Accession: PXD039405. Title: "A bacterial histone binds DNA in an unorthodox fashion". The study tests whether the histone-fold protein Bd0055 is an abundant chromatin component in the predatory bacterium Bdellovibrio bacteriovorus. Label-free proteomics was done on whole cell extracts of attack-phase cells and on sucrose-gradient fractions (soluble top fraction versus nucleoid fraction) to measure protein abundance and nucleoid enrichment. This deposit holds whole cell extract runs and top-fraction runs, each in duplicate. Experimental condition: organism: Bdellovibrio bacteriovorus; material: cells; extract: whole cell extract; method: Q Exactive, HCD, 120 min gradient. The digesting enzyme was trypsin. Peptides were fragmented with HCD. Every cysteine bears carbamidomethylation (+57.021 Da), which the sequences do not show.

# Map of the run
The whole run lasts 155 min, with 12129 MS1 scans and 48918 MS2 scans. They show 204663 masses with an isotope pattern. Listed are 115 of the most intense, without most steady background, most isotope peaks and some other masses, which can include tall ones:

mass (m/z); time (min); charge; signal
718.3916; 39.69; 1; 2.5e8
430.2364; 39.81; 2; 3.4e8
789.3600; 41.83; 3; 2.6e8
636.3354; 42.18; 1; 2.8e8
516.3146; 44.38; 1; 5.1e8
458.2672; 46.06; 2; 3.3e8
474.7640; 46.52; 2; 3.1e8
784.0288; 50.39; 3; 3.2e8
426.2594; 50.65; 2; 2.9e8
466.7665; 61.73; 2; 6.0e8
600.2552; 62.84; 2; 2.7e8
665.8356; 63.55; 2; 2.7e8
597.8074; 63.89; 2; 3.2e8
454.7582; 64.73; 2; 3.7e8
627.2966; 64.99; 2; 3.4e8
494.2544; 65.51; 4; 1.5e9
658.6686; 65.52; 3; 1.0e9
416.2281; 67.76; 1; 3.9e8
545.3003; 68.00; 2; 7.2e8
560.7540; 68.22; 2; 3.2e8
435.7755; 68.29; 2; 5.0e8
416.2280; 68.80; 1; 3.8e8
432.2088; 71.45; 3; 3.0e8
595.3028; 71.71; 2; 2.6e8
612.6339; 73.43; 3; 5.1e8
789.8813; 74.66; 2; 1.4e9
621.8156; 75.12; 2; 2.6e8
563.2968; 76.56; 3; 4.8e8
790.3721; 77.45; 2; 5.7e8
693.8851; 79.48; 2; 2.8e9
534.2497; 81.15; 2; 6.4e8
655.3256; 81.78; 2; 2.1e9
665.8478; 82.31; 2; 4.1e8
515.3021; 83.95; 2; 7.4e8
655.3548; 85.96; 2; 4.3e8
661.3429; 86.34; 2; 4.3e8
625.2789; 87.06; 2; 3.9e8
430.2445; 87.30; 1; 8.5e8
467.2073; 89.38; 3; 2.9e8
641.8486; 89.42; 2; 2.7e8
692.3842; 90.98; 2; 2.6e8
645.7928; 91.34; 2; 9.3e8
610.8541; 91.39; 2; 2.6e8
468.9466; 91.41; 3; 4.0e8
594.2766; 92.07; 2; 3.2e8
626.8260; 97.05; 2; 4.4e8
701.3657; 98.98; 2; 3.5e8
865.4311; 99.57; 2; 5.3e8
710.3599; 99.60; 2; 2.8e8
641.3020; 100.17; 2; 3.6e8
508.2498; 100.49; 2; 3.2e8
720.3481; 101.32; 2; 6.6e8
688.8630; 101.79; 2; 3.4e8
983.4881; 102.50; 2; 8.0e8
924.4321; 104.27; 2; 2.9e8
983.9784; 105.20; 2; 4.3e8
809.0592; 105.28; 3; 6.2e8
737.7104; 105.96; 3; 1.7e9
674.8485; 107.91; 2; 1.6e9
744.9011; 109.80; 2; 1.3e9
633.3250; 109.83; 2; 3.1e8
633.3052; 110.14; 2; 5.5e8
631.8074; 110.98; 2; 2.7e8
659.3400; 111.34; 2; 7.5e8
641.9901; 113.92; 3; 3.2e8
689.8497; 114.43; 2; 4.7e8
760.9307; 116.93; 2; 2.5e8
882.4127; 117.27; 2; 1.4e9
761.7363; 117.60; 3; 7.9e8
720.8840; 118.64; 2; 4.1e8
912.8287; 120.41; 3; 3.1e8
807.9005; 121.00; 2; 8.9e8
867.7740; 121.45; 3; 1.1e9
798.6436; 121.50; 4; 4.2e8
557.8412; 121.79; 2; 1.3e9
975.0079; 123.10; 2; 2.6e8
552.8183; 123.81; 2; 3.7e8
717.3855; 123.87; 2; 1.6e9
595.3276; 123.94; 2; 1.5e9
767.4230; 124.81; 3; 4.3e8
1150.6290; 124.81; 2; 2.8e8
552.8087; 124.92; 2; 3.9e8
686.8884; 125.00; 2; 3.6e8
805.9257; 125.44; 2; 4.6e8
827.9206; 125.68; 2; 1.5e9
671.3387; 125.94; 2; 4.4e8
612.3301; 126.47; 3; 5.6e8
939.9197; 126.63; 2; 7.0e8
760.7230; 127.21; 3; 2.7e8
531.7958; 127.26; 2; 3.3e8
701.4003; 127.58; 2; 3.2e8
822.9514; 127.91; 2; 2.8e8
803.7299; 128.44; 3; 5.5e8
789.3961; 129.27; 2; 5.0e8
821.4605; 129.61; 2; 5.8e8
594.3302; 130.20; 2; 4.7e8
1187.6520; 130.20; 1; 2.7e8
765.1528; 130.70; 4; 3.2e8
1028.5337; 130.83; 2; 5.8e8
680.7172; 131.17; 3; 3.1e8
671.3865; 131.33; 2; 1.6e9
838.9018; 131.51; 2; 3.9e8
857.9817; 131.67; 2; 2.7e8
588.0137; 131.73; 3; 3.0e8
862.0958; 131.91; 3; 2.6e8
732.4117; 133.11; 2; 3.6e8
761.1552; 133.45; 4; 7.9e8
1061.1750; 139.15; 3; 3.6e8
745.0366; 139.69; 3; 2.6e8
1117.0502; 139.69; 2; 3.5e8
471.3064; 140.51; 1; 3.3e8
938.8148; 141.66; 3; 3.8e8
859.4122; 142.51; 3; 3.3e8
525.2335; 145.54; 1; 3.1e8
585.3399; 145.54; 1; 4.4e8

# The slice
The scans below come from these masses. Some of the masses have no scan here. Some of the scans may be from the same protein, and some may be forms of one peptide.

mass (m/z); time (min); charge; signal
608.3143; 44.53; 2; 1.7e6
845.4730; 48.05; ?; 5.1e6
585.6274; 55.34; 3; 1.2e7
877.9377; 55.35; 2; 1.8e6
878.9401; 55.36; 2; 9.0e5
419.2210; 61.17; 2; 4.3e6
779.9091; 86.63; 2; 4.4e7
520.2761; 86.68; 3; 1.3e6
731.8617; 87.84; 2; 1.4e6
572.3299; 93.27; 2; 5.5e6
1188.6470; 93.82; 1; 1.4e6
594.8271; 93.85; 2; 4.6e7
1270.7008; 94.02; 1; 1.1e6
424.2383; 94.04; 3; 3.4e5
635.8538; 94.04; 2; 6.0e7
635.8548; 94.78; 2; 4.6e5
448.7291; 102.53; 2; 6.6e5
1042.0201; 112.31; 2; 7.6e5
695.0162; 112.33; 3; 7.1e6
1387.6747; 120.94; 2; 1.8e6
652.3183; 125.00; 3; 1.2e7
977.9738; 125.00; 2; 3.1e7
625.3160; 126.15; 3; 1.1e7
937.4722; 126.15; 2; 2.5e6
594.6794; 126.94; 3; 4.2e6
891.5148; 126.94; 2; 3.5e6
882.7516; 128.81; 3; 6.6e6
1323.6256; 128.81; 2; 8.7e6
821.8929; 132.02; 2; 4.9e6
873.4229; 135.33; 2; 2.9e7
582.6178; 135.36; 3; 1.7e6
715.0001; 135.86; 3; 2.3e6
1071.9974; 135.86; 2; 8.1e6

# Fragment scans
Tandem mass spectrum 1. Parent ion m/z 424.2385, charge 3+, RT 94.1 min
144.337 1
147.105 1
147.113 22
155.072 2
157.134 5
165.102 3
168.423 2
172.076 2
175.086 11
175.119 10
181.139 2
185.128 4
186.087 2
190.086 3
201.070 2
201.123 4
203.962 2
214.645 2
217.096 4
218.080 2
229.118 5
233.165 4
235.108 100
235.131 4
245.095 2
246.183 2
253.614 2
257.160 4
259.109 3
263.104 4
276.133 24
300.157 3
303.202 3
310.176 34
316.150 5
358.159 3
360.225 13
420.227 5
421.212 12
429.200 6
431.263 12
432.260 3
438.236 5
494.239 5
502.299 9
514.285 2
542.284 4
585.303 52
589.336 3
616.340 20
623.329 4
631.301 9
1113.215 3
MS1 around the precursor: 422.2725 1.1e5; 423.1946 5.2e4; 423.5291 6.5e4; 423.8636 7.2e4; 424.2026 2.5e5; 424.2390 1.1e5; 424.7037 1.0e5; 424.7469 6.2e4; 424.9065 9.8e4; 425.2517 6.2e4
Putative IDs:
- LALDEINAAGGVK: 99%
From: Branched-chain amino acid ABC transporter, amino acid-binding protein (Bd3385, Q6MHZ9)
Ions assigned: 147.113 (y1), 157.134 (a2), 185.128 (b2), 186.087 (internal AGG), 246.183 (y2), 300.157 (y7-NH3²⁺), 303.202 (y3), 358.159 (internal LDE), 360.225 (y4), 429.200 (internal ALDE), 431.263 (y5), 502.299 (y6), 514.285 (a5), 542.284 (b5), 616.340 (y7)

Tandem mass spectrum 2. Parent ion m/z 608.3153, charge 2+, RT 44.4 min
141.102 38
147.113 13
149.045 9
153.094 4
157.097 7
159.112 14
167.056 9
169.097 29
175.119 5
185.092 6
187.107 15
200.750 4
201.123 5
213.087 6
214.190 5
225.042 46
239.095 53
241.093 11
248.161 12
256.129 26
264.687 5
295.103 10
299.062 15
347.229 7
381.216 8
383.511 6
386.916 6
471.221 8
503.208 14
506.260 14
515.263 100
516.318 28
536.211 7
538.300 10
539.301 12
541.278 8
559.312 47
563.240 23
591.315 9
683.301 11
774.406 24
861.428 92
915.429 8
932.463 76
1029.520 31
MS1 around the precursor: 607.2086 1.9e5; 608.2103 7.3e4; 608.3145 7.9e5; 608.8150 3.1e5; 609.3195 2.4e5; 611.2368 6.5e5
Putative IDs:
- VSPASTNPDVTK: 99%
From: Branched-chain amino acid ABC transporter, amino acid-binding protein (Bd3385, Q6MHZ9)
Ions assigned: 147.113 (y1), 157.097 (internal SP-CO), 159.112 (a2), 169.097 (b2-H2O), 185.092 (internal SP), 187.107 (b2), 201.123 (internal VT), 213.087 (internal PD), 248.161 (y2), 256.129 (internal SPA), 347.229 (y3), 471.221 (internal PASTN), 506.260 (y10-H2O²⁺), 515.263 (y10²⁺), 559.312 (y5), 774.406 (y7), 861.428 (y8), 915.429 (y9-NH3), 932.463 (y9), 1029.520 (y10)

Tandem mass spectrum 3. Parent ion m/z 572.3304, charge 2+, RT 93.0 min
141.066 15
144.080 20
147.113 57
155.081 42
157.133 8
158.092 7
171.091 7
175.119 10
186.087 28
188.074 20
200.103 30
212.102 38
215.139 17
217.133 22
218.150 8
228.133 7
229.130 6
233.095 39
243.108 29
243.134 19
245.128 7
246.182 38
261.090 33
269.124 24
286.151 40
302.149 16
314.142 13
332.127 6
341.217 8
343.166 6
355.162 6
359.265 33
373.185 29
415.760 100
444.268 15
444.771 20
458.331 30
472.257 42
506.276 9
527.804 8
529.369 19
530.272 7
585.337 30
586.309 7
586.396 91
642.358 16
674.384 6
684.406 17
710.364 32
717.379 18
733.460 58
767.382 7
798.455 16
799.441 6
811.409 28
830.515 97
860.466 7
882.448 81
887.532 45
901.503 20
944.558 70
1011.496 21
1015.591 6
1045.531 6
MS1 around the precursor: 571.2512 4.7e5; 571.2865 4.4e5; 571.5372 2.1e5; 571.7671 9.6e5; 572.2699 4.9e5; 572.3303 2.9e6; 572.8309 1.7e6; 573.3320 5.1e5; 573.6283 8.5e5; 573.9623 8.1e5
Putative IDs:
- AGAGGPFGAVIVK: 99%
From: Cytidine/deoxycytidylate deaminase family protein (Bd0085, Q6MRJ4)
Ions assigned: 147.113 (y1), 155.081 (internal GP), 186.087 (internal GAG), 200.103 (b3), 212.102 (internal GGP), 217.133 (internal PF-CO), 228.133 (internal GAV), 243.108 (internal GAGG), 245.128 (internal PF), 246.182 (y2), 286.151 (a5), 302.149 (internal GPF), 314.142 (b5), 341.217 (internal GAVI), 359.265 (y3), 373.185 (internal PFGA), 415.760 (y8²⁺), 444.268 (y9²⁺), 458.331 (y4), 472.257 (internal PFGAV), 529.369 (y5), 585.337 (internal PFGAVI), 586.396 (y6), 733.460 (y7), 767.382 (b10-H2O), 830.515 (y8), 887.532 (y9), 944.558 (y10), 1015.591 (y11)

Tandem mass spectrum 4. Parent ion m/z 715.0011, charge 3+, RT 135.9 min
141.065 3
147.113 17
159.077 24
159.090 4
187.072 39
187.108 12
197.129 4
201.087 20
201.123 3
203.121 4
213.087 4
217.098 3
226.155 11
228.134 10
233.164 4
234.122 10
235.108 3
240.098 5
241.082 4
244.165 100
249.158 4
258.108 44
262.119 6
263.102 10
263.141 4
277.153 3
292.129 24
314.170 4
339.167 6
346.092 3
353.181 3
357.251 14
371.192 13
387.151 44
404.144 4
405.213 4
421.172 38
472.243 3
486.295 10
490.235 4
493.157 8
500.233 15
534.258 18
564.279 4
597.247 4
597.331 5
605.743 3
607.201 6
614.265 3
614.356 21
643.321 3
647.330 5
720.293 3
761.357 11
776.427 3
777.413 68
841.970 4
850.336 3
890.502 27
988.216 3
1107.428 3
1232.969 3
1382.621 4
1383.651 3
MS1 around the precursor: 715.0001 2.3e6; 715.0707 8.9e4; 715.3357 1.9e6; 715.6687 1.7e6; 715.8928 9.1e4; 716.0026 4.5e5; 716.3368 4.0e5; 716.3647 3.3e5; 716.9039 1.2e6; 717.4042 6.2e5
Putative IDs:
- DAAEINFDDDFLYQEIPK: 99%
From: Cytidine/deoxycytidylate deaminase family protein (Bd0085, Q6MRJ4)
Ions assigned: 147.113 (y1), 159.077 (a2), 187.072 (b2), 201.087 (internal AE), 226.155 (y2-H2O), 228.134 (internal IN), 234.122 (internal NF-CO), 235.108 (internal FD-CO), 240.098 (b3-H2O), 244.165 (y2), 249.158 (internal LY-CO), 258.108 (b3), 262.119 (internal NF), 263.102 (internal FD), 277.153 (internal LY), 292.129 (internal YQ), 314.170 (internal AEI), 353.181 (internal QEI-H2O), 357.251 (y3), 371.192 (internal QEI), 387.151 (b4), 405.213 (internal LYQ), 421.172 (internal YQE), 472.243 (a5), 486.295 (y4), 493.157 (internal FDDD), 500.233 (b5), 534.258 (internal LYQE), 597.247 (b6-NH3), 597.331 (y5-NH3), 614.356 (y5), 761.357 (b7), 777.413 (y6), 890.502 (y7), 1382.621 (y11)

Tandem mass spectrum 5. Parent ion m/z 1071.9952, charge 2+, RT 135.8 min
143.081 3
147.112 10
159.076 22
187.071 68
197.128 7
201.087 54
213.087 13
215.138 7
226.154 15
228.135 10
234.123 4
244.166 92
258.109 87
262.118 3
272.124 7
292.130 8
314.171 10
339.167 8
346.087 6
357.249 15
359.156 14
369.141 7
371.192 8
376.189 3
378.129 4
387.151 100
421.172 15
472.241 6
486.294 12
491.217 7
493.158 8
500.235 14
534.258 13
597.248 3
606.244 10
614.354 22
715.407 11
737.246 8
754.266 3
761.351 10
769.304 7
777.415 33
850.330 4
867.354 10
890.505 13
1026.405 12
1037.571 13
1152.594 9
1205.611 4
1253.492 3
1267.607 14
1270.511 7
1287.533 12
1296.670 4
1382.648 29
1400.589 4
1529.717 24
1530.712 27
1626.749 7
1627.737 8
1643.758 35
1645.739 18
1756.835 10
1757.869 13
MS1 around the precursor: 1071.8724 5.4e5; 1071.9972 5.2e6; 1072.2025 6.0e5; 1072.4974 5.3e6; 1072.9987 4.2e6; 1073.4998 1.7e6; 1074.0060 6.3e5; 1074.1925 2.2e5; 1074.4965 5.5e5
The same neutral mass as scan 4, in a different charge state and at about the same time. Shared peaks include scan 4's y1, y2, y3, y4, y5, y6, y7 and y11.
Putative IDs:
- DAAEINFDDDFLYQEIPK: 99%
From: Cytidine/deoxycytidylate deaminase family protein (Bd0085, Q6MRJ4)
Ions assigned: 143.081 (internal AA), 147.112 (y1), 159.076 (a2), 187.071 (b2), 201.087 (internal AE), 226.154 (y2-H2O), 228.135 (internal IN), 234.123 (internal NF-CO), 244.166 (y2), 258.109 (b3), 262.118 (internal NF), 272.124 (internal AAE), 292.130 (internal YQ), 314.171 (internal AEI), 346.087 (internal DDD), 357.249 (y3), 359.156 (a4), 369.141 (b4-H2O), 371.192 (internal QEI), 376.189 (internal DFL), 378.129 (internal FDD), 387.151 (b4), 421.172 (internal YQE), 472.241 (a5), 486.294 (y4), 491.217 (internal DDFL), 493.158 (internal FDDD), 500.235 (b5), 534.258 (internal LYQE), 597.248 (b6-NH3), 614.354 (y5), 761.351 (b7), 777.415 (y6), 890.505 (y7), 1037.571 (y8), 1152.594 (y9), 1253.492 (b11), 1267.607 (y10), 1382.648 (y11), 1529.717 (y12), 1530.712 (y12 13C), 1626.749 (y13-NH3), 1643.758 (y13), 1756.835 (y14)

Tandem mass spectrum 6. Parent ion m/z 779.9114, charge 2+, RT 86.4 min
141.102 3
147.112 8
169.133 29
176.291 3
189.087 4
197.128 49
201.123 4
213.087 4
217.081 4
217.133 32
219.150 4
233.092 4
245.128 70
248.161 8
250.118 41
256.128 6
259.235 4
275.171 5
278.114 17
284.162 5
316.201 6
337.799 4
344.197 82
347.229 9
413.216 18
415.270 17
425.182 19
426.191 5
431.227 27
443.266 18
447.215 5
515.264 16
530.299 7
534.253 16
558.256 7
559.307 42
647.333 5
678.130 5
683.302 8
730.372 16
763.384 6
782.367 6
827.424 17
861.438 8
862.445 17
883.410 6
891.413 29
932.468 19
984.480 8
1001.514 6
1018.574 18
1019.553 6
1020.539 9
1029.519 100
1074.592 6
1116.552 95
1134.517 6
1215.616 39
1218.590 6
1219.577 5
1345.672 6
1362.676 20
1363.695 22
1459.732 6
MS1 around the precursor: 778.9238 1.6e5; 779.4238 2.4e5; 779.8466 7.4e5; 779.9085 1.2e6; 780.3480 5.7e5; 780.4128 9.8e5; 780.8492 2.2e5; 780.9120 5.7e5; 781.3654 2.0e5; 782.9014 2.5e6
Relative to scan 2, the neutral mass is about 343.19 Da heavier. Shared peaks include that scan's y1, y2, y3, y5, y8, y9, y10 and y10²⁺. Moved by the same mass: that scan's b2 to 530.299 (b5 here).
Putative IDs:
- VPFVSPASTNPDVTK: 99%
From: Branched-chain amino acid ABC transporter, amino acid-binding protein (Bd3385, Q6MHZ9)
Ions assigned: 147.112 (y1), 169.133 (a2), 189.087 (internal ST), 197.128 (b2), 201.123 (internal VT), 213.087 (internal PD), 217.133 (internal PF-CO), 245.128 (internal PF), 248.161 (y2), 256.128 (internal SPA), 284.162 (internal VSP), 316.201 (a3), 344.197 (b3), 347.229 (y3), 415.270 (a4), 431.227 (y8²⁺), 443.266 (b4), 515.264 (y10²⁺), 530.299 (b5), 559.307 (y5), 730.372 (y14²⁺), 861.438 (y8), 932.468 (y9), 1029.519 (y10), 1116.552 (y11), 1215.616 (y12), 1345.672 (y13-NH3), 1362.676 (y13), 1459.732 (y14)

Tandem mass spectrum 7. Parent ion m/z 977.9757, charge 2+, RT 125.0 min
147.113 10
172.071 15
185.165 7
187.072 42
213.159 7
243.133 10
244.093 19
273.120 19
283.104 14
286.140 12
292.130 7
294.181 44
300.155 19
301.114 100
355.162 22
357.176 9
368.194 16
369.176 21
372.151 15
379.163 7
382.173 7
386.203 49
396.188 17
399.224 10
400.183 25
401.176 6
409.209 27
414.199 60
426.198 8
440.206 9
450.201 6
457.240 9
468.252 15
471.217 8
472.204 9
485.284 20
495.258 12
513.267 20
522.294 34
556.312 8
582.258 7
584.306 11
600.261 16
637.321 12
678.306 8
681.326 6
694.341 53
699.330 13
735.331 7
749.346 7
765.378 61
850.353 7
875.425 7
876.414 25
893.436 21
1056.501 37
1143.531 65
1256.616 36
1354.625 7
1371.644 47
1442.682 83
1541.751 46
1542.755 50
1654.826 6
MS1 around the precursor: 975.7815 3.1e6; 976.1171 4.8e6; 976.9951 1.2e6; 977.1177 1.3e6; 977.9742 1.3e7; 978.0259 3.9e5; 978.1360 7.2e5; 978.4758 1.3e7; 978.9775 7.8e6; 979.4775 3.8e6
Putative IDs:
- GGGEIVADLSYQAGDIDFK: 99%
From: Branched-chain amino acid ABC transporter, amino acid-binding protein (Bd3385, Q6MHZ9)
Ions assigned: 147.113 (y1), 172.071 (b3), 185.165 (internal IV-CO), 187.072 (internal GE), 213.159 (internal IV), 243.133 (internal EI), 244.093 (internal GGE), 273.120 (a4), 283.104 (b4-H2O), 286.140 (internal VAD), 292.130 (internal YQ), 294.181 (y2), 300.155 (internal GEI), 301.114 (b4), 357.176 (internal GGEI), 372.151 (internal QAGD), 379.163 (internal SYQ), 386.203 (a5), 396.188 (b5-H2O), 399.224 (internal GEIV), 409.209 (y3), 414.199 (b5), 450.201 (internal SYQA), 495.258 (b6-H2O), 513.267 (b6), 522.294 (y4), 556.312 (a7), 584.306 (b7), 637.321 (y5), 681.326 (b8-H2O), 694.341 (y6), 699.330 (b8), 765.378 (y7), 875.425 (y8-H2O), 876.414 (y8-NH3), 893.436 (y8), 1056.501 (y9), 1143.531 (y10), 1256.616 (y11), 1354.625 (y12-NH3), 1371.644 (y12), 1442.682 (y13), 1541.751 (y14), 1542.755 (y14 13C), 1654.826 (y15)

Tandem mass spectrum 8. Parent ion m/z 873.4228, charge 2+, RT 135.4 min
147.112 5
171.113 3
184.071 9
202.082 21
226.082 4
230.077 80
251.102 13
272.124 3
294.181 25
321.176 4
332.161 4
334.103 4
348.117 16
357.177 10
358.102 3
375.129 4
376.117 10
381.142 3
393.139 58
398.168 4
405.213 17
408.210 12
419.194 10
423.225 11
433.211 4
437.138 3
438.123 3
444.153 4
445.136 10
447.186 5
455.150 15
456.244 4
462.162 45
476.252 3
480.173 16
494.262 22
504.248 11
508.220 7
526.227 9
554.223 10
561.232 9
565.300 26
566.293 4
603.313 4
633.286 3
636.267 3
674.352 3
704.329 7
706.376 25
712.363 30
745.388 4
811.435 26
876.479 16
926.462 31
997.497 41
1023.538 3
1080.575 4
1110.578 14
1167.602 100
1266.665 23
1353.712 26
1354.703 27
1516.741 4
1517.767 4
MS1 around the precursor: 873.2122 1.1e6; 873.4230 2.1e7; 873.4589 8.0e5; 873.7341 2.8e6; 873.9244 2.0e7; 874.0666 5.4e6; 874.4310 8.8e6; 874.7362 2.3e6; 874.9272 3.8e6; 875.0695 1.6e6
Putative IDs:
- NDYSVGLADVFAAEFK: 99%
From: Branched-chain amino acid ABC transporter, amino acid-binding protein (Bd3385, Q6MHZ9)
Ions assigned: 147.112 (y1), 171.113 (internal GL), 202.082 (a2), 230.077 (b2), 251.102 (internal YS), 272.124 (internal AAE), 294.181 (y2), 357.177 (internal GLAD), 375.129 (b3-H2O), 376.117 (b3-NH3), 393.139 (b3), 405.213 (y3-H2O), 419.194 (internal FAAE), 423.225 (y3), 433.211 (internal ADVF), 462.162 (b4-H2O), 476.252 (y4-H2O), 480.173 (b4), 494.262 (y4), 561.232 (b5-H2O), 565.300 (y5), 636.267 (b6), 712.363 (y6), 811.435 (y7), 926.462 (y8), 997.497 (y9), 1110.578 (y10), 1167.602 (y11), 1266.665 (y12), 1353.712 (y13), 1516.741 (y14)

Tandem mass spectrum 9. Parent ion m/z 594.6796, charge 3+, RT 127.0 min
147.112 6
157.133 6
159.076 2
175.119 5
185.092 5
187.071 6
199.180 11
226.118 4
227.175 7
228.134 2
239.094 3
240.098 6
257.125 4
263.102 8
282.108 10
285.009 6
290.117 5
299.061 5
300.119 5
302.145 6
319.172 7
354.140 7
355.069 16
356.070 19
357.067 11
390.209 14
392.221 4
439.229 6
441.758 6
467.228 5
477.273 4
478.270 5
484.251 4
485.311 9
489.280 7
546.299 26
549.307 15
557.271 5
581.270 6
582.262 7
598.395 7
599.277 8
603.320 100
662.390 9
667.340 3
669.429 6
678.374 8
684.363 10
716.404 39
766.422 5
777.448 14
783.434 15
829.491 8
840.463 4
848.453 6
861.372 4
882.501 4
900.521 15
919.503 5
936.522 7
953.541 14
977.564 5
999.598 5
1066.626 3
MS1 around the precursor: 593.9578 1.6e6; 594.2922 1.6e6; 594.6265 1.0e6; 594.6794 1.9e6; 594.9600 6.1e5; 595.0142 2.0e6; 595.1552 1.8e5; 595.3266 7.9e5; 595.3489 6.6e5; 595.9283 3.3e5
Putative IDs:
- LITQNNVVAIIGGVASGR: 99%
From: Branched-chain amino acid ABC transporter, amino acid-binding protein (Bd3385, Q6MHZ9)
Ions assigned: 159.076 (internal AS), 175.119 (y1), 199.180 (a2), 227.175 (b2), 228.134 (internal IGG), 302.145 (y3-NH3), 319.172 (y3), 390.209 (y4), 441.758 (y10-H2O²⁺), 489.280 (y5), 546.299 (y6), 603.320 (y7), 667.340 (b6-NH3), 684.363 (b6), 716.404 (y8), 783.434 (b7), 829.491 (y9), 882.501 (b8), 900.521 (y10), 936.522 (b9-NH3), 953.541 (b9), 999.598 (y11), 1066.626 (b10)
Apparently also in the isolation window: QQNIDFDADALAM[+15.9949]ALK, charge 3, m/z 593.96; its peaks: 147.112 (y1), 257.125 (b2), 478.270 (y4), 484.251 (b4), 549.307 (y5), 599.277 (b5), 662.390 (y6), 848.453 (y8), 861.372 (b7)

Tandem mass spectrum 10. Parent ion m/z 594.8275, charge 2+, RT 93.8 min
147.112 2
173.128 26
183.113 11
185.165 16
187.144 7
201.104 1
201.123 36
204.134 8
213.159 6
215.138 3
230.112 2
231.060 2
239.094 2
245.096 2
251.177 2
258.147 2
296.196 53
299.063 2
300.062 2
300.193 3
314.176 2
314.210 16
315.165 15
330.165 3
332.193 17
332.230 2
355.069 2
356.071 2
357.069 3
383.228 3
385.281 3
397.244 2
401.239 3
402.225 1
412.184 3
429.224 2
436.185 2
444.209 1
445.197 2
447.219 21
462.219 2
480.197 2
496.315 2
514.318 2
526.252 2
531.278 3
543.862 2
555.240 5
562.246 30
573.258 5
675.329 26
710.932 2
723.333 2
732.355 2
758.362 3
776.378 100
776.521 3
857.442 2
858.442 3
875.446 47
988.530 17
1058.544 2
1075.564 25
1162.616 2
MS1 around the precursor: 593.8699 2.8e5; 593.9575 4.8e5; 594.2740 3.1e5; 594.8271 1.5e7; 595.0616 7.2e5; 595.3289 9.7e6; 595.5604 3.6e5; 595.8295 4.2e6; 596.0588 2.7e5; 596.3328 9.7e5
Putative IDs:
- ISLVTLDDQGK: 99%
From: Branched-chain amino acid ABC transporter, amino acid-binding protein (Bd3385, Q6MHZ9)
Ions assigned: 147.112 (y1), 173.128 (a2), 183.113 (b2-H2O), 185.165 (internal LV-CO), 187.144 (internal TL-CO), 201.123 (b2), 204.134 (y2), 213.159 (internal LV), 215.138 (internal TL), 231.060 (internal DD), 296.196 (b3-H2O), 300.193 (internal SLV), 314.210 (b3), 315.165 (y3-NH3), 330.165 (internal TLD), 332.193 (y3), 401.239 (internal SLVT), 429.224 (y8-H2O²⁺), 447.219 (y4), 496.315 (b5-H2O), 514.318 (b5), 562.246 (y5), 675.329 (y6), 758.362 (y7-H2O), 776.378 (y7), 857.442 (y8-H2O), 875.446 (y8), 988.530 (y9), 1058.544 (y10-NH3), 1075.564 (y10)

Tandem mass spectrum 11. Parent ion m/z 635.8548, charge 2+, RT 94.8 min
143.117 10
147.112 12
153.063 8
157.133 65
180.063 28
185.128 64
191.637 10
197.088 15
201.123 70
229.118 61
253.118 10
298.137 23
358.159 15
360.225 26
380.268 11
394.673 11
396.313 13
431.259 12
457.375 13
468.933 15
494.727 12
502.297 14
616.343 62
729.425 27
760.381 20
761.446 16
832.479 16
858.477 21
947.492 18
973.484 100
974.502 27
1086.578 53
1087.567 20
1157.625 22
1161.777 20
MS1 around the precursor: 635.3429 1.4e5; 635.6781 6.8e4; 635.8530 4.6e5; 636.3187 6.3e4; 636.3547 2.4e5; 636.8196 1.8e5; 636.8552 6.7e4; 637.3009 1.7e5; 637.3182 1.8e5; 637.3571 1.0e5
The same neutral mass as scan 1, at another charge. Recurring here: scan 1's b2, y1, y4, y5, y6 and y7.
Putative IDs:
- LALDEINAAGGVK: 99%
From: Branched-chain amino acid ABC transporter, amino acid-binding protein (Bd3385, Q6MHZ9)
Ions assigned: 147.112 (y1), 157.133 (a2), 185.128 (b2), 201.123 (internal LD-CO), 229.118 (internal LD), 358.159 (internal LDE), 360.225 (y4), 431.259 (y5), 502.297 (y6), 616.343 (y7), 729.425 (y8), 858.477 (y9), 973.484 (y10), 1086.578 (y11), 1157.625 (y12)

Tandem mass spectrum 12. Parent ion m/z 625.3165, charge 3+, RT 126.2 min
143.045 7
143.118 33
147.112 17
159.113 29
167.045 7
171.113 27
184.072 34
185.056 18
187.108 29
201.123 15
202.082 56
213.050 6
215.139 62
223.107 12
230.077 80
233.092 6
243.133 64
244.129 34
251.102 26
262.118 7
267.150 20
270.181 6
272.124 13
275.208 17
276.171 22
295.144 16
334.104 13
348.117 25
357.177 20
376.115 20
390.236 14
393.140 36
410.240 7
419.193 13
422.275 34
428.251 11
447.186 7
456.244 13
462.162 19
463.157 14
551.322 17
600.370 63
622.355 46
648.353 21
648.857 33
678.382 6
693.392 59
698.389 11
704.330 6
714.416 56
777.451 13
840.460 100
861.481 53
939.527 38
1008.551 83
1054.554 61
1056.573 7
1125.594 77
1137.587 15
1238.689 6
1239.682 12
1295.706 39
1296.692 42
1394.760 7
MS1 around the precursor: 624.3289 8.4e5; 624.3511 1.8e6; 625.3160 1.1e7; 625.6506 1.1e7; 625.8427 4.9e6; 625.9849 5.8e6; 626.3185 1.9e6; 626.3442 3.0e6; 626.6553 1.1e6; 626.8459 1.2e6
Compared with scan 8, the neutral mass is about 128.10 Da heavier. Recurring here: that scan's b2, b3 and y1. Moved by the same mass: that scan's y2 to 422.275 (y3 here), y3 to 551.322 (y4 here), y4 to 622.355 (y5 here), y5 to 693.392 (y6 here), y6 to 840.460 (y7 here).
Putative IDs:
- NDYSVGLADVFAAEFKK: 99%
From: Branched-chain amino acid ABC transporter, amino acid-binding protein (Bd3385, Q6MHZ9)
Ions assigned: 143.118 (internal GL-CO), 147.112 (y1), 159.113 (internal SV-CO), 171.113 (internal GL), 187.108 (internal SV), 202.082 (a2), 213.050 (b2-NH3), 223.107 (internal YS-CO), 230.077 (b2), 233.092 (internal YS-H2O), 244.129 (internal SVG), 251.102 (internal YS), 270.181 (internal VGL), 272.124 (internal AAE), 275.208 (y2), 276.171 (internal FK), 357.177 (internal GLAD), 376.115 (b3-NH3), 393.140 (b3), 419.193 (internal FAAE), 422.275 (y3), 462.162 (b4-H2O), 551.322 (y4), 622.355 (y5), 648.353 (y12²⁺), 648.857 (y12²⁺ 13C), 693.392 (y6), 840.460 (y7), 939.527 (y8), 1054.554 (y9), 1125.594 (y10), 1295.706 (y12), 1394.760 (y13)

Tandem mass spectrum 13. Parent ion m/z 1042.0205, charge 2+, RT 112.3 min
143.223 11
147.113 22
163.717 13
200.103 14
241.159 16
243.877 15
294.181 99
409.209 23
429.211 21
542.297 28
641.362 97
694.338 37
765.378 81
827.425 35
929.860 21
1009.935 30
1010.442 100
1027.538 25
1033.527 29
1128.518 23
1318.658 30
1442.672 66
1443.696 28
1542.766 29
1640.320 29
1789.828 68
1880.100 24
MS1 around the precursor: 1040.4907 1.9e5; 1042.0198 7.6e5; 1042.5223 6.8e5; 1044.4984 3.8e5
Against scan 7, this peptide measures about 128.09 Da heavier. Recurring here: scan 7's y1, y2, y3, y6, y7 and y13. Shifted by that mass: scan 7's b4 to 429.211 (b5 here), b5 to 542.297 (b6 here), b6 to 641.362 (b7 here), b8 to 827.425 (b9 here).
Putative IDs:
- KGGGEIVADLSYQAGDIDFK: 99%
From: Branched-chain amino acid ABC transporter, amino acid-binding protein (Bd3385, Q6MHZ9)
Ions assigned: 147.113 (y1), 200.103 (internal QA), 294.181 (y2), 409.209 (y3), 429.211 (b5), 542.297 (b6), 641.362 (b7), 694.338 (y6), 765.378 (y7), 827.425 (b9), 1027.538 (b11), 1033.527 (precursor-NH3²⁺), 1318.658 (b13), 1442.672 (y13), 1789.828 (b18)

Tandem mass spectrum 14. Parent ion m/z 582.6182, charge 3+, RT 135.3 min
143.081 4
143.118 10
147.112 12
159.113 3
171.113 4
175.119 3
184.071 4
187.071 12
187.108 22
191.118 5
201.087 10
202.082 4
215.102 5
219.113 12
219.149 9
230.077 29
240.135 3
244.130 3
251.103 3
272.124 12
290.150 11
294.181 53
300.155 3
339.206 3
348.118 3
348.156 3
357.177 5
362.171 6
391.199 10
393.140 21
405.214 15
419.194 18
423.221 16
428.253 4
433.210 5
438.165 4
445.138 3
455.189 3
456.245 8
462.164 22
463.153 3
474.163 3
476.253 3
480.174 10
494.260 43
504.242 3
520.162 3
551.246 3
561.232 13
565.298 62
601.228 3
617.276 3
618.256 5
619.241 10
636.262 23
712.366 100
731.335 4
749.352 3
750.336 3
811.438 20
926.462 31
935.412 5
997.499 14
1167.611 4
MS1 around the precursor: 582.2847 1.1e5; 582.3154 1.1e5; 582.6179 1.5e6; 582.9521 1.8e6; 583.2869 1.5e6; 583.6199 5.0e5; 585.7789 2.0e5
The same neutral mass as scan 8, at another charge and at about the same time. Shared peaks include that scan's y3, y4, y5, y6, y7, y8, y9 and y11.
Putative IDs:
- NDYSVGLADVFAAEFK: 99%
From: Branched-chain amino acid ABC transporter, amino acid-binding protein (Bd3385, Q6MHZ9)
Ions assigned: 143.081 (internal AA), 143.118 (internal GL-CO), 147.112 (y1), 159.113 (internal SV-CO), 171.113 (internal GL), 187.071 (internal AD), 187.108 (internal SV), 191.118 (internal FA-CO), 201.087 (internal AE), 202.082 (a2), 215.102 (internal DV), 219.113 (internal FA), 230.077 (b2), 244.130 (internal SVG), 251.103 (internal YS), 272.124 (internal AAE), 290.150 (internal FAA), 294.181 (y2), 300.155 (internal LAD), 348.156 (internal AEF), 357.177 (internal GLAD), 362.171 (internal DVF), 393.140 (b3), 405.214 (y3-H2O), 419.194 (internal FAAE), 423.221 (y3), 433.210 (internal ADVF), 462.164 (b4-H2O), 476.253 (y4-H2O), 480.174 (b4), 494.260 (y4), 561.232 (b5-H2O), 565.298 (y5), 618.256 (b6-H2O), 619.241 (b6-NH3), 636.262 (b6), 712.366 (y6), 731.335 (b7-H2O), 749.352 (b7), 811.438 (y7), 926.462 (y8), 935.412 (b9), 997.499 (y9), 1167.611 (y11)

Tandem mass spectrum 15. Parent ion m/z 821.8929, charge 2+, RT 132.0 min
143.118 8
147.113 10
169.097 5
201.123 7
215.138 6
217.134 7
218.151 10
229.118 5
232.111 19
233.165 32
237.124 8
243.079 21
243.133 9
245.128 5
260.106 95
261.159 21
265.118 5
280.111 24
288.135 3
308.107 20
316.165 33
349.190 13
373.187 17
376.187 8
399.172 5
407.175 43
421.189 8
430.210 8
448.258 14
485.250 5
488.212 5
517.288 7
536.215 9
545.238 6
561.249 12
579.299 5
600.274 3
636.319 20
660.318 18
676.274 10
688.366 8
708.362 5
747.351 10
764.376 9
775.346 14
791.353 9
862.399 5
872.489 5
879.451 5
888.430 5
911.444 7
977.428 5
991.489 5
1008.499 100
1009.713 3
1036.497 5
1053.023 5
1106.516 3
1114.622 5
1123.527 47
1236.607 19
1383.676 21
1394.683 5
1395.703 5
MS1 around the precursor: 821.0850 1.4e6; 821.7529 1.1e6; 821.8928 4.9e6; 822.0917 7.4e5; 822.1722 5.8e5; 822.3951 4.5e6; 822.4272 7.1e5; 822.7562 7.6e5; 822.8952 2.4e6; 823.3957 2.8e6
Putative IDs:
- VCFIDPFQGMVMAK: 99%
From: Branched-chain amino acid ABC transporter, amino acid-binding protein (Bd3385, Q6MHZ9)
Ions assigned: 147.113 (y1), 201.123 (y2-NH3), 217.134 (internal PF-CO), 218.151 (y2), 229.118 (internal ID), 232.111 (a2), 233.165 (internal FI-CO), 245.128 (internal PF), 260.106 (b2), 261.159 (internal FI), 280.111 (internal CF-CO), 288.135 (internal GMV), 308.107 (internal CF), 349.190 (y3), 373.187 (internal PFQ), 376.187 (internal FID), 407.175 (b3), 421.189 (internal CFI), 430.210 (internal PFQG), 448.258 (y4), 488.212 (internal DPFQ), 536.215 (internal CFID), 561.249 (internal PFQGM), 579.299 (y5), 636.319 (y6), 660.318 (internal PFQGMV), 747.351 (y7-NH3), 764.376 (y7), 911.444 (y8), 1008.499 (y9), 1123.527 (y10), 1236.607 (y11), 1383.676 (y12)

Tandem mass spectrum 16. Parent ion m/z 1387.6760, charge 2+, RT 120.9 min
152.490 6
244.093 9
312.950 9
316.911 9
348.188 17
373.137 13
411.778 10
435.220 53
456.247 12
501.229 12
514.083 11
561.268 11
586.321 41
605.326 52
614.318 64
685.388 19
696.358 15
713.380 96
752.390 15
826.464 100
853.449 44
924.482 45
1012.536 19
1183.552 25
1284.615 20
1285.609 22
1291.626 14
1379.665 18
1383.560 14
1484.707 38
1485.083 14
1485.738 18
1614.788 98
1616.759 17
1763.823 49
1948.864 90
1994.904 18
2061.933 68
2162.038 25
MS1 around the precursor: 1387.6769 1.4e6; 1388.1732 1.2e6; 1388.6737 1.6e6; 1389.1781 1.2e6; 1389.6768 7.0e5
Putative IDs:
- KENEIVIGEYDSLTGSDATFGLSSNK: 99%
From: Branched-chain amino acid ABC transporter, amino acid-binding protein (Bd3385, Q6MHZ9)
Ions assigned: 244.093 (internal EN), 348.188 (y3), 373.137 (internal ENE), 435.220 (y4), 456.247 (internal NEIV), 501.229 (b4), 586.321 (a5), 605.326 (y6), 614.318 (b5), 685.388 (a6), 696.358 (b6-NH3), 713.380 (b6), 752.390 (y7), 826.464 (b7), 853.449 (y8), 924.482 (y9), 1012.536 (b9), 1183.552 (y12), 1284.615 (y13), 1285.609 (y13 13C), 1379.665 (y14-H2O), 1484.707 (y15), 1948.864 (y19), 2061.933 (y20)

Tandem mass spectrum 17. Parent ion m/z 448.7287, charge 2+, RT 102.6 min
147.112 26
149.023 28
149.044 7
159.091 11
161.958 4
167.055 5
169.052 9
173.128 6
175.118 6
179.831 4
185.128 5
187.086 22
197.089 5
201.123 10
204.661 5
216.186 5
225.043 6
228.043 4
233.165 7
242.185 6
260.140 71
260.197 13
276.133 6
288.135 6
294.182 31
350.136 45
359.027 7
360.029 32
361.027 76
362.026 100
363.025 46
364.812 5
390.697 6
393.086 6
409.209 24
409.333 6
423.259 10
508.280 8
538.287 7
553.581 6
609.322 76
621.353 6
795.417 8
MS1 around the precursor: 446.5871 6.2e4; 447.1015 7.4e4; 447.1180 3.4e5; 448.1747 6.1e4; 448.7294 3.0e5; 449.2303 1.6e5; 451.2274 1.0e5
Putative IDs:
- TWADYLK: 99%
From: Ankyrin domain protein (ankB, Q6MPP9)
Ions assigned: 147.112 (y1), 159.091 (Imm-W), 242.185 (y2-H2O), 260.140 (a2), 260.197 (y2), 288.135 (b2), 350.136 (internal ADY), 423.259 (y3), 538.287 (y4), 609.322 (y5), 795.417 (y6)

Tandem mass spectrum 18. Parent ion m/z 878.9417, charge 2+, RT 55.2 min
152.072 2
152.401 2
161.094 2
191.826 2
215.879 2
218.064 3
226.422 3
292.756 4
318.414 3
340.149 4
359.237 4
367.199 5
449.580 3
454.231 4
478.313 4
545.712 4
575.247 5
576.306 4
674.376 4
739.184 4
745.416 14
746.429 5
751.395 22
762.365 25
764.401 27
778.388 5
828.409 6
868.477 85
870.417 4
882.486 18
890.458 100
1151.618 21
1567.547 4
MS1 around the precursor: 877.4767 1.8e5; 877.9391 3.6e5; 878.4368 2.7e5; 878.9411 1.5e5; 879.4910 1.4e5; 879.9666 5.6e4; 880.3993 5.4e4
Putative IDs:
- VTSSNDPTAHAEVSAIR as its M+2 isotope: 90%
From: Cytidine/deoxycytidylate deaminase family protein (Bd0085, Q6MRJ4)
Ions assigned: 359.237 (y3), 576.306 (y11²⁺), 674.376 (y6), 745.416 (y7), 828.409 (y16²⁺), 882.486 (y8), 1151.618 (y11)

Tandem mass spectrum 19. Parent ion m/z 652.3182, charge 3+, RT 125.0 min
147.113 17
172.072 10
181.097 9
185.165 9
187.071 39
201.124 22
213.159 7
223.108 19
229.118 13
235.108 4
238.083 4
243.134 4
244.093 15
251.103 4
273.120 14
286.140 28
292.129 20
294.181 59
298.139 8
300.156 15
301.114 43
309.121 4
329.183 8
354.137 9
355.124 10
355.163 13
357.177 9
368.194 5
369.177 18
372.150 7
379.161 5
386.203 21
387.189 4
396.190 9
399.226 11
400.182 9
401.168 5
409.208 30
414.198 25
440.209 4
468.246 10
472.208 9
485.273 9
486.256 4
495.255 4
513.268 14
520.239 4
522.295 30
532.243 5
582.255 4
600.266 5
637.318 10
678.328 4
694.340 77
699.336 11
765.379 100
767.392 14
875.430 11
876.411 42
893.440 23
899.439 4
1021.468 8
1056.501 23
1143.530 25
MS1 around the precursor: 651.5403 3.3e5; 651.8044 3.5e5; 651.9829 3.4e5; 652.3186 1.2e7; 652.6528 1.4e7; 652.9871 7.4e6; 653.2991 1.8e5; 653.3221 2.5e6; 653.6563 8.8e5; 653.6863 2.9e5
The same neutral mass as scan 7, in a different charge state and at about the same time. Shared peaks include scan 7's y3, y4, y5, y6, y7, y8, y9 and y10.
Putative IDs:
- GGGEIVADLSYQAGDIDFK: 99%
From: Branched-chain amino acid ABC transporter, amino acid-binding protein (Bd3385, Q6MHZ9)
Ions assigned: 147.113 (y1), 172.072 (b3), 185.165 (internal IV-CO), 187.071 (internal GE), 201.124 (internal LS), 213.159 (internal IV), 223.108 (internal SY-CO), 229.118 (internal DL), 243.134 (internal EI), 244.093 (internal GGE), 251.103 (internal SY), 273.120 (a4), 286.140 (internal VAD), 292.129 (internal YQ), 294.181 (y2), 300.156 (internal GEI), 301.114 (b4), 357.177 (internal GGEI), 372.150 (internal QAGD), 379.161 (internal SYQ), 386.203 (a5), 387.189 (internal ADLS), 396.190 (b5-H2O), 399.226 (internal GEIV), 401.168 (internal GDID), 409.208 (y3), 414.198 (b5), 485.273 (a6), 495.255 (b6-H2O), 513.268 (b6), 520.239 (y9-NH3²⁺), 522.295 (y4), 637.318 (y5), 694.340 (y6), 699.336 (b8), 765.379 (y7), 875.430 (y8-H2O), 876.411 (y8-NH3), 893.440 (y8), 899.439 (b10), 1056.501 (y9), 1143.530 (y10)

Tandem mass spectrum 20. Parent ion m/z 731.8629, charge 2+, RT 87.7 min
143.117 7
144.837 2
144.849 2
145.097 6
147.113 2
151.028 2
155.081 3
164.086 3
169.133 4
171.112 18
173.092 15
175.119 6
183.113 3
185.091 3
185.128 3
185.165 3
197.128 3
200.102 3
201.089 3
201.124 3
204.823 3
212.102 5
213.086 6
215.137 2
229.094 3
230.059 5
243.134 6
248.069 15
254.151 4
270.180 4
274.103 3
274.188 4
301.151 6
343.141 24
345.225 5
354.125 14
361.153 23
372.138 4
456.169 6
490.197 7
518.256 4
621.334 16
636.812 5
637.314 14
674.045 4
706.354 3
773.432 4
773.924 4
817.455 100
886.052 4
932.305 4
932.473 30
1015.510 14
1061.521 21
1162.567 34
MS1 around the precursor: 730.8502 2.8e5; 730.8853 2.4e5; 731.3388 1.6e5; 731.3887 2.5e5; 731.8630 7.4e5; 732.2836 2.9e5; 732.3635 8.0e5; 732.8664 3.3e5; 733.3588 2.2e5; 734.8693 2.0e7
Putative IDs:
- TAQTEDPVFEAVR: 99%
From: Ankyrin domain protein (ankB, Q6MPP9)
Ions assigned: 143.117 (internal AV-CO), 145.097 (a2), 155.081 (b2-H2O), 169.133 (internal PV-CO), 171.112 (internal AV), 173.092 (b2), 175.119 (y1), 185.091 (internal DP-CO), 197.128 (internal PV), 200.102 (internal AQ), 213.086 (internal DP), 274.188 (y2), 301.151 (b3), 345.225 (y3), 621.334 (y5), 636.812 (y11-H2O²⁺), 637.314 (y11-NH3²⁺), 817.455 (y7), 932.473 (y8), 1061.521 (y9), 1162.567 (y10)

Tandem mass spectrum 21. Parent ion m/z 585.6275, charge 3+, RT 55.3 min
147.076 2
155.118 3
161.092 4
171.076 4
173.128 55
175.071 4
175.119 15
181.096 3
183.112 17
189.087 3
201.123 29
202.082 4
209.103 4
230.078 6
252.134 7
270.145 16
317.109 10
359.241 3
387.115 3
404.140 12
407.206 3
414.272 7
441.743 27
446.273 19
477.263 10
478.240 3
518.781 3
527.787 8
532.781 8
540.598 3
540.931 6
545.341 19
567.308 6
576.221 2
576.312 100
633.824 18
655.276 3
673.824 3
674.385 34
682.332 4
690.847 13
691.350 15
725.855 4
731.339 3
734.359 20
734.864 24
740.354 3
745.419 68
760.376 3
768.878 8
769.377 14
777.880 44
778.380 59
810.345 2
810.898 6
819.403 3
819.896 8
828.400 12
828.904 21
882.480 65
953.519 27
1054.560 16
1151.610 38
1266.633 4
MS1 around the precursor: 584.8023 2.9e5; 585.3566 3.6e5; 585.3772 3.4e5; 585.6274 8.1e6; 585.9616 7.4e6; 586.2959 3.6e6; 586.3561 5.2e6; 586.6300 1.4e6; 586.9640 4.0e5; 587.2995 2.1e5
Putative IDs:
- VTSSNDPTAHAEVSAIR: 99%
From: Cytidine/deoxycytidylate deaminase family protein (Bd0085, Q6MRJ4)
Ions assigned: 147.076 (internal SS-CO), 161.092 (internal TS-CO), 171.076 (internal TS-H2O), 173.128 (a2), 175.071 (internal SS), 175.119 (y1), 183.112 (b2-H2O), 189.087 (internal TS), 201.123 (b2), 202.082 (internal SN), 209.103 (internal AH), 230.078 (internal ND), 270.145 (b3-H2O), 317.109 (internal SND), 359.241 (y3), 404.140 (internal SSND), 407.206 (internal PTAH), 441.743 (y8²⁺), 446.273 (y4), 477.263 (y9²⁺), 478.240 (internal PTAHA), 518.781 (y10-H2O²⁺), 527.787 (y10²⁺), 545.341 (y5), 567.308 (y11-H2O²⁺), 576.312 (y11²⁺), 633.824 (y12²⁺), 674.385 (y6), 682.332 (y13-NH3²⁺), 690.847 (y13²⁺), 691.350 (y13²⁺ 13C), 725.855 (y14-NH3²⁺), 734.359 (y14²⁺), 734.864 (y14²⁺ 13C), 745.419 (y7), 768.878 (y15-H2O²⁺), 769.377 (y15-H2O²⁺ 13C), 777.880 (y15²⁺), 778.380 (y15²⁺ 13C), 819.403 (y16-H2O²⁺), 819.896 (y16-NH3²⁺), 828.400 (y16²⁺), 828.904 (y16²⁺ 13C), 882.480 (y8), 953.519 (y9), 1054.560 (y10), 1151.610 (y11), 1266.633 (y12)

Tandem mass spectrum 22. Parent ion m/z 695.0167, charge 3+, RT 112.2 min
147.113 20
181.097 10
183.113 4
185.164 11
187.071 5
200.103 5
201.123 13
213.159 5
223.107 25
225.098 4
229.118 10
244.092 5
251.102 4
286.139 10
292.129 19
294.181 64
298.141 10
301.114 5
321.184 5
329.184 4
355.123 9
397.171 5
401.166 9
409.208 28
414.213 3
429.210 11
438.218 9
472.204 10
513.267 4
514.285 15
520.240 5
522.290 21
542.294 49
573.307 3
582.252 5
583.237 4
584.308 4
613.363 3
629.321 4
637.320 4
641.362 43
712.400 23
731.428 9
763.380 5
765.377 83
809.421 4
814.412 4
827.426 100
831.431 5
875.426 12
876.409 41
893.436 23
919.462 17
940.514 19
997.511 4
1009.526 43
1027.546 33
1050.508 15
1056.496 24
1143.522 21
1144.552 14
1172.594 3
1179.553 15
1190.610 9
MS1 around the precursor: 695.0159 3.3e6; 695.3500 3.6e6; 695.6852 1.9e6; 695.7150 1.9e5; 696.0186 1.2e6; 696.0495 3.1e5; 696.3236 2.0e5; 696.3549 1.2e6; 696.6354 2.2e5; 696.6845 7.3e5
The same neutral mass as scan 13, at another charge and at about the same time. The peaks in common include that scan's b6, b7, b9, b11, y1, y2, y3 and y7.
Putative IDs:
- KGGGEIVADLSYQAGDIDFK: 99%
From: Branched-chain amino acid ABC transporter, amino acid-binding protein (Bd3385, Q6MHZ9)
Ions assigned: 147.113 (y1), 183.113 (internal LS-H2O), 185.164 (internal IV-CO), 187.071 (internal GE), 200.103 (internal QA), 201.123 (internal LS), 213.159 (internal IV), 223.107 (internal SY-CO), 229.118 (internal DL), 244.092 (internal GGE), 251.102 (internal SY), 286.139 (internal VAD), 292.129 (internal YQ), 294.181 (y2), 301.114 (internal GGGE), 321.184 (b7²⁺), 401.166 (internal GDID), 409.208 (y3), 414.213 (b9²⁺), 429.210 (b5), 438.218 (y8-H2O²⁺), 520.240 (y9-NH3²⁺), 522.290 (y4), 542.294 (b6), 613.363 (a7), 637.320 (y5), 641.362 (b7), 712.400 (b8), 765.377 (y7), 809.421 (b9-H2O), 827.426 (b9), 875.426 (y8-H2O), 876.409 (y8-NH3), 893.436 (y8), 940.514 (b10), 1009.526 (b11-H2O), 1027.546 (b11), 1056.496 (y9), 1143.522 (y10), 1172.594 (b12-H2O), 1190.610 (b12)

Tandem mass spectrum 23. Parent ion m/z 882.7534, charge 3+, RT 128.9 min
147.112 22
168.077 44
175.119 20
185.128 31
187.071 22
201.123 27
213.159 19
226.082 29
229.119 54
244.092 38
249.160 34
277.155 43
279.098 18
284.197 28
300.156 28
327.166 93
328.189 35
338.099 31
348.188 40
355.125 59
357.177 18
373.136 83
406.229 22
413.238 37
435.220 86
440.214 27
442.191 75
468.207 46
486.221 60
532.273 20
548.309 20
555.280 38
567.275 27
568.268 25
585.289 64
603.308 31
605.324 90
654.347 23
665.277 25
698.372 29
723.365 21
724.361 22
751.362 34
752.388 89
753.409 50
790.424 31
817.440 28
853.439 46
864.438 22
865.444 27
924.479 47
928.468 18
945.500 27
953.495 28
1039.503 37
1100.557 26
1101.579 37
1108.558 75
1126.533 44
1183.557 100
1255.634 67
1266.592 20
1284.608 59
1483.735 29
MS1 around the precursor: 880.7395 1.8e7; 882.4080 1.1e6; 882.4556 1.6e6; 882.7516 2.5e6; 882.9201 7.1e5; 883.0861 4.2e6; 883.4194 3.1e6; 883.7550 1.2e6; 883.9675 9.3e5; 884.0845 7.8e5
Relative to scan 16, this peptide measures about 128.10 Da lighter. Shared peaks include scan 16's y3, y4, y6, y7, y8, y9, y12 and y13. Moved by the same mass: that scan's b4 to 373.136 (b3 here), b5 to 486.221 (b4 here), b6 to 585.289 (b5 here), b7 to 698.372 (b6 here).
Putative IDs:
- ENEIVIGEYDSLTGSDATFGLSSNK: 99%
From: Branched-chain amino acid ABC transporter, amino acid-binding protein (Bd3385, Q6MHZ9)
Ions assigned: 147.112 (y1), 187.071 (internal GE), 201.123 (internal SL), 213.159 (internal IV), 226.082 (b2-H2O), 244.092 (b2), 279.098 (internal YD), 300.156 (internal IGE), 348.188 (y3), 355.125 (b3-H2O), 357.177 (internal NEI), 373.136 (b3), 435.220 (y4), 468.207 (b4-H2O), 486.221 (b4), 548.309 (y5), 567.275 (b5-H2O), 568.268 (b5-NH3), 585.289 (b5), 605.324 (y6), 698.372 (b6), 752.388 (y7), 853.439 (y8), 924.479 (y9), 1039.503 (y10), 1126.533 (y11), 1183.557 (y12), 1266.592 (y13-H2O), 1284.608 (y13)

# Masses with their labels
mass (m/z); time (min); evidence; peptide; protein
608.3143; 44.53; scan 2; VSPASTNPDVTK; Branched-chain amino acid ABC transporter, amino acid-binding protein (Q6MHZ9)
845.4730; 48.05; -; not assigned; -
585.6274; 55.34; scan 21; VTSSNDPTAHAEVSAIR; Cytidine/deoxycytidylate deaminase family protein (Q6MRJ4)
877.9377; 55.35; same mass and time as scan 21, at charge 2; VTSSNDPTAHAEVSAIR; Cytidine/deoxycytidylate deaminase family protein (Q6MRJ4)
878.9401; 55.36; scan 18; VTSSNDPTAHAEVSAIR as its M+2 isotope; Cytidine/deoxycytidylate deaminase family protein (Q6MRJ4)
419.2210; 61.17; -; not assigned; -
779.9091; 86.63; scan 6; VPFVSPASTNPDVTK; Branched-chain amino acid ABC transporter, amino acid-binding protein (Q6MHZ9)
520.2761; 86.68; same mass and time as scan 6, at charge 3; VPFVSPASTNPDVTK; Branched-chain amino acid ABC transporter, amino acid-binding protein (Q6MHZ9)
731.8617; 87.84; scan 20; TAQTEDPVFEAVR; ankB
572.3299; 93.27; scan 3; AGAGGPFGAVIVK; Cytidine/deoxycytidylate deaminase family protein (Q6MRJ4)
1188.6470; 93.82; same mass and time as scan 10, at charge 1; ISLVTLDDQGK; Branched-chain amino acid ABC transporter, amino acid-binding protein (Q6MHZ9)
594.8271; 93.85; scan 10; ISLVTLDDQGK; Branched-chain amino acid ABC transporter, amino acid-binding protein (Q6MHZ9)
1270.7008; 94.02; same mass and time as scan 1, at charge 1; LALDEINAAGGVK; Branched-chain amino acid ABC transporter, amino acid-binding protein (Q6MHZ9)
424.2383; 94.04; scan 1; LALDEINAAGGVK; Branched-chain amino acid ABC transporter, amino acid-binding protein (Q6MHZ9)
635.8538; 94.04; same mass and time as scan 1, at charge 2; LALDEINAAGGVK; Branched-chain amino acid ABC transporter, amino acid-binding protein (Q6MHZ9)
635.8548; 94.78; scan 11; LALDEINAAGGVK; Branched-chain amino acid ABC transporter, amino acid-binding protein (Q6MHZ9)
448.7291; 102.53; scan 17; TWADYLK; ankB
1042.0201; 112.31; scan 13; KGGGEIVADLSYQAGDIDFK; Branched-chain amino acid ABC transporter, amino acid-binding protein (Q6MHZ9)
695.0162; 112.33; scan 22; KGGGEIVADLSYQAGDIDFK; Branched-chain amino acid ABC transporter, amino acid-binding protein (Q6MHZ9)
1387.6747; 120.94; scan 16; KENEIVIGEYDSLTGSDATFGLSSNK; Branched-chain amino acid ABC transporter, amino acid-binding protein (Q6MHZ9)
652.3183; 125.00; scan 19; GGGEIVADLSYQAGDIDFK; Branched-chain amino acid ABC transporter, amino acid-binding protein (Q6MHZ9)
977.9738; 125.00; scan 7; GGGEIVADLSYQAGDIDFK; Branched-chain amino acid ABC transporter, amino acid-binding protein (Q6MHZ9)
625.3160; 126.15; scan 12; NDYSVGLADVFAAEFKK; Branched-chain amino acid ABC transporter, amino acid-binding protein (Q6MHZ9)
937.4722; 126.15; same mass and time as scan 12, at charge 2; NDYSVGLADVFAAEFKK; Branched-chain amino acid ABC transporter, amino acid-binding protein (Q6MHZ9)
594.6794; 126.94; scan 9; LITQNNVVAIIGGVASGR; Branched-chain amino acid ABC transporter, amino acid-binding protein (Q6MHZ9)
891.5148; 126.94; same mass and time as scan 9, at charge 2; LITQNNVVAIIGGVASGR; Branched-chain amino acid ABC transporter, amino acid-binding protein (Q6MHZ9)
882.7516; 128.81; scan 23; ENEIVIGEYDSLTGSDATFGLSSNK; Branched-chain amino acid ABC transporter, amino acid-binding protein (Q6MHZ9)
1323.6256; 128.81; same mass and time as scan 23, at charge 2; ENEIVIGEYDSLTGSDATFGLSSNK; Branched-chain amino acid ABC transporter, amino acid-binding protein (Q6MHZ9)
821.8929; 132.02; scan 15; VCFIDPFQGMVMAK; Branched-chain amino acid ABC transporter, amino acid-binding protein (Q6MHZ9)
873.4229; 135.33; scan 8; NDYSVGLADVFAAEFK; Branched-chain amino acid ABC transporter, amino acid-binding protein (Q6MHZ9)
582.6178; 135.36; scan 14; NDYSVGLADVFAAEFK; Branched-chain amino acid ABC transporter, amino acid-binding protein (Q6MHZ9)
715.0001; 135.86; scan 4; DAAEINFDDDFLYQEIPK; Cytidine/deoxycytidylate deaminase family protein (Q6MRJ4)
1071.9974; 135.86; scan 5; DAAEINFDDDFLYQEIPK; Cytidine/deoxycytidylate deaminase family protein (Q6MRJ4)

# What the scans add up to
- Scans 1, 2, 6, 7, 8, 9, 10, 11, 12, 13, 14, 15, 16, 19, 22 and 23: 12 peptides of Branched-chain amino acid ABC transporter, amino acid-binding protein (Bd3385, Q6MHZ9). These scans cover residues 21-46, 50-62, 66-76, 87-104, 117-131, 139-152 and 171-206 of its 373 residues.
- Scans 3, 4, 5, 18 and 21: 3 peptides of Cytidine/deoxycytidylate deaminase family protein (Bd0085, Q6MRJ4). These scans cover residues 19-31, 43-59 and 105-122 of its 155 residues.
- Scans 17 and 20: 2 peptides of Ankyrin domain protein (ankB, Q6MPP9). These scans cover residues 3-22 of its 161 residues.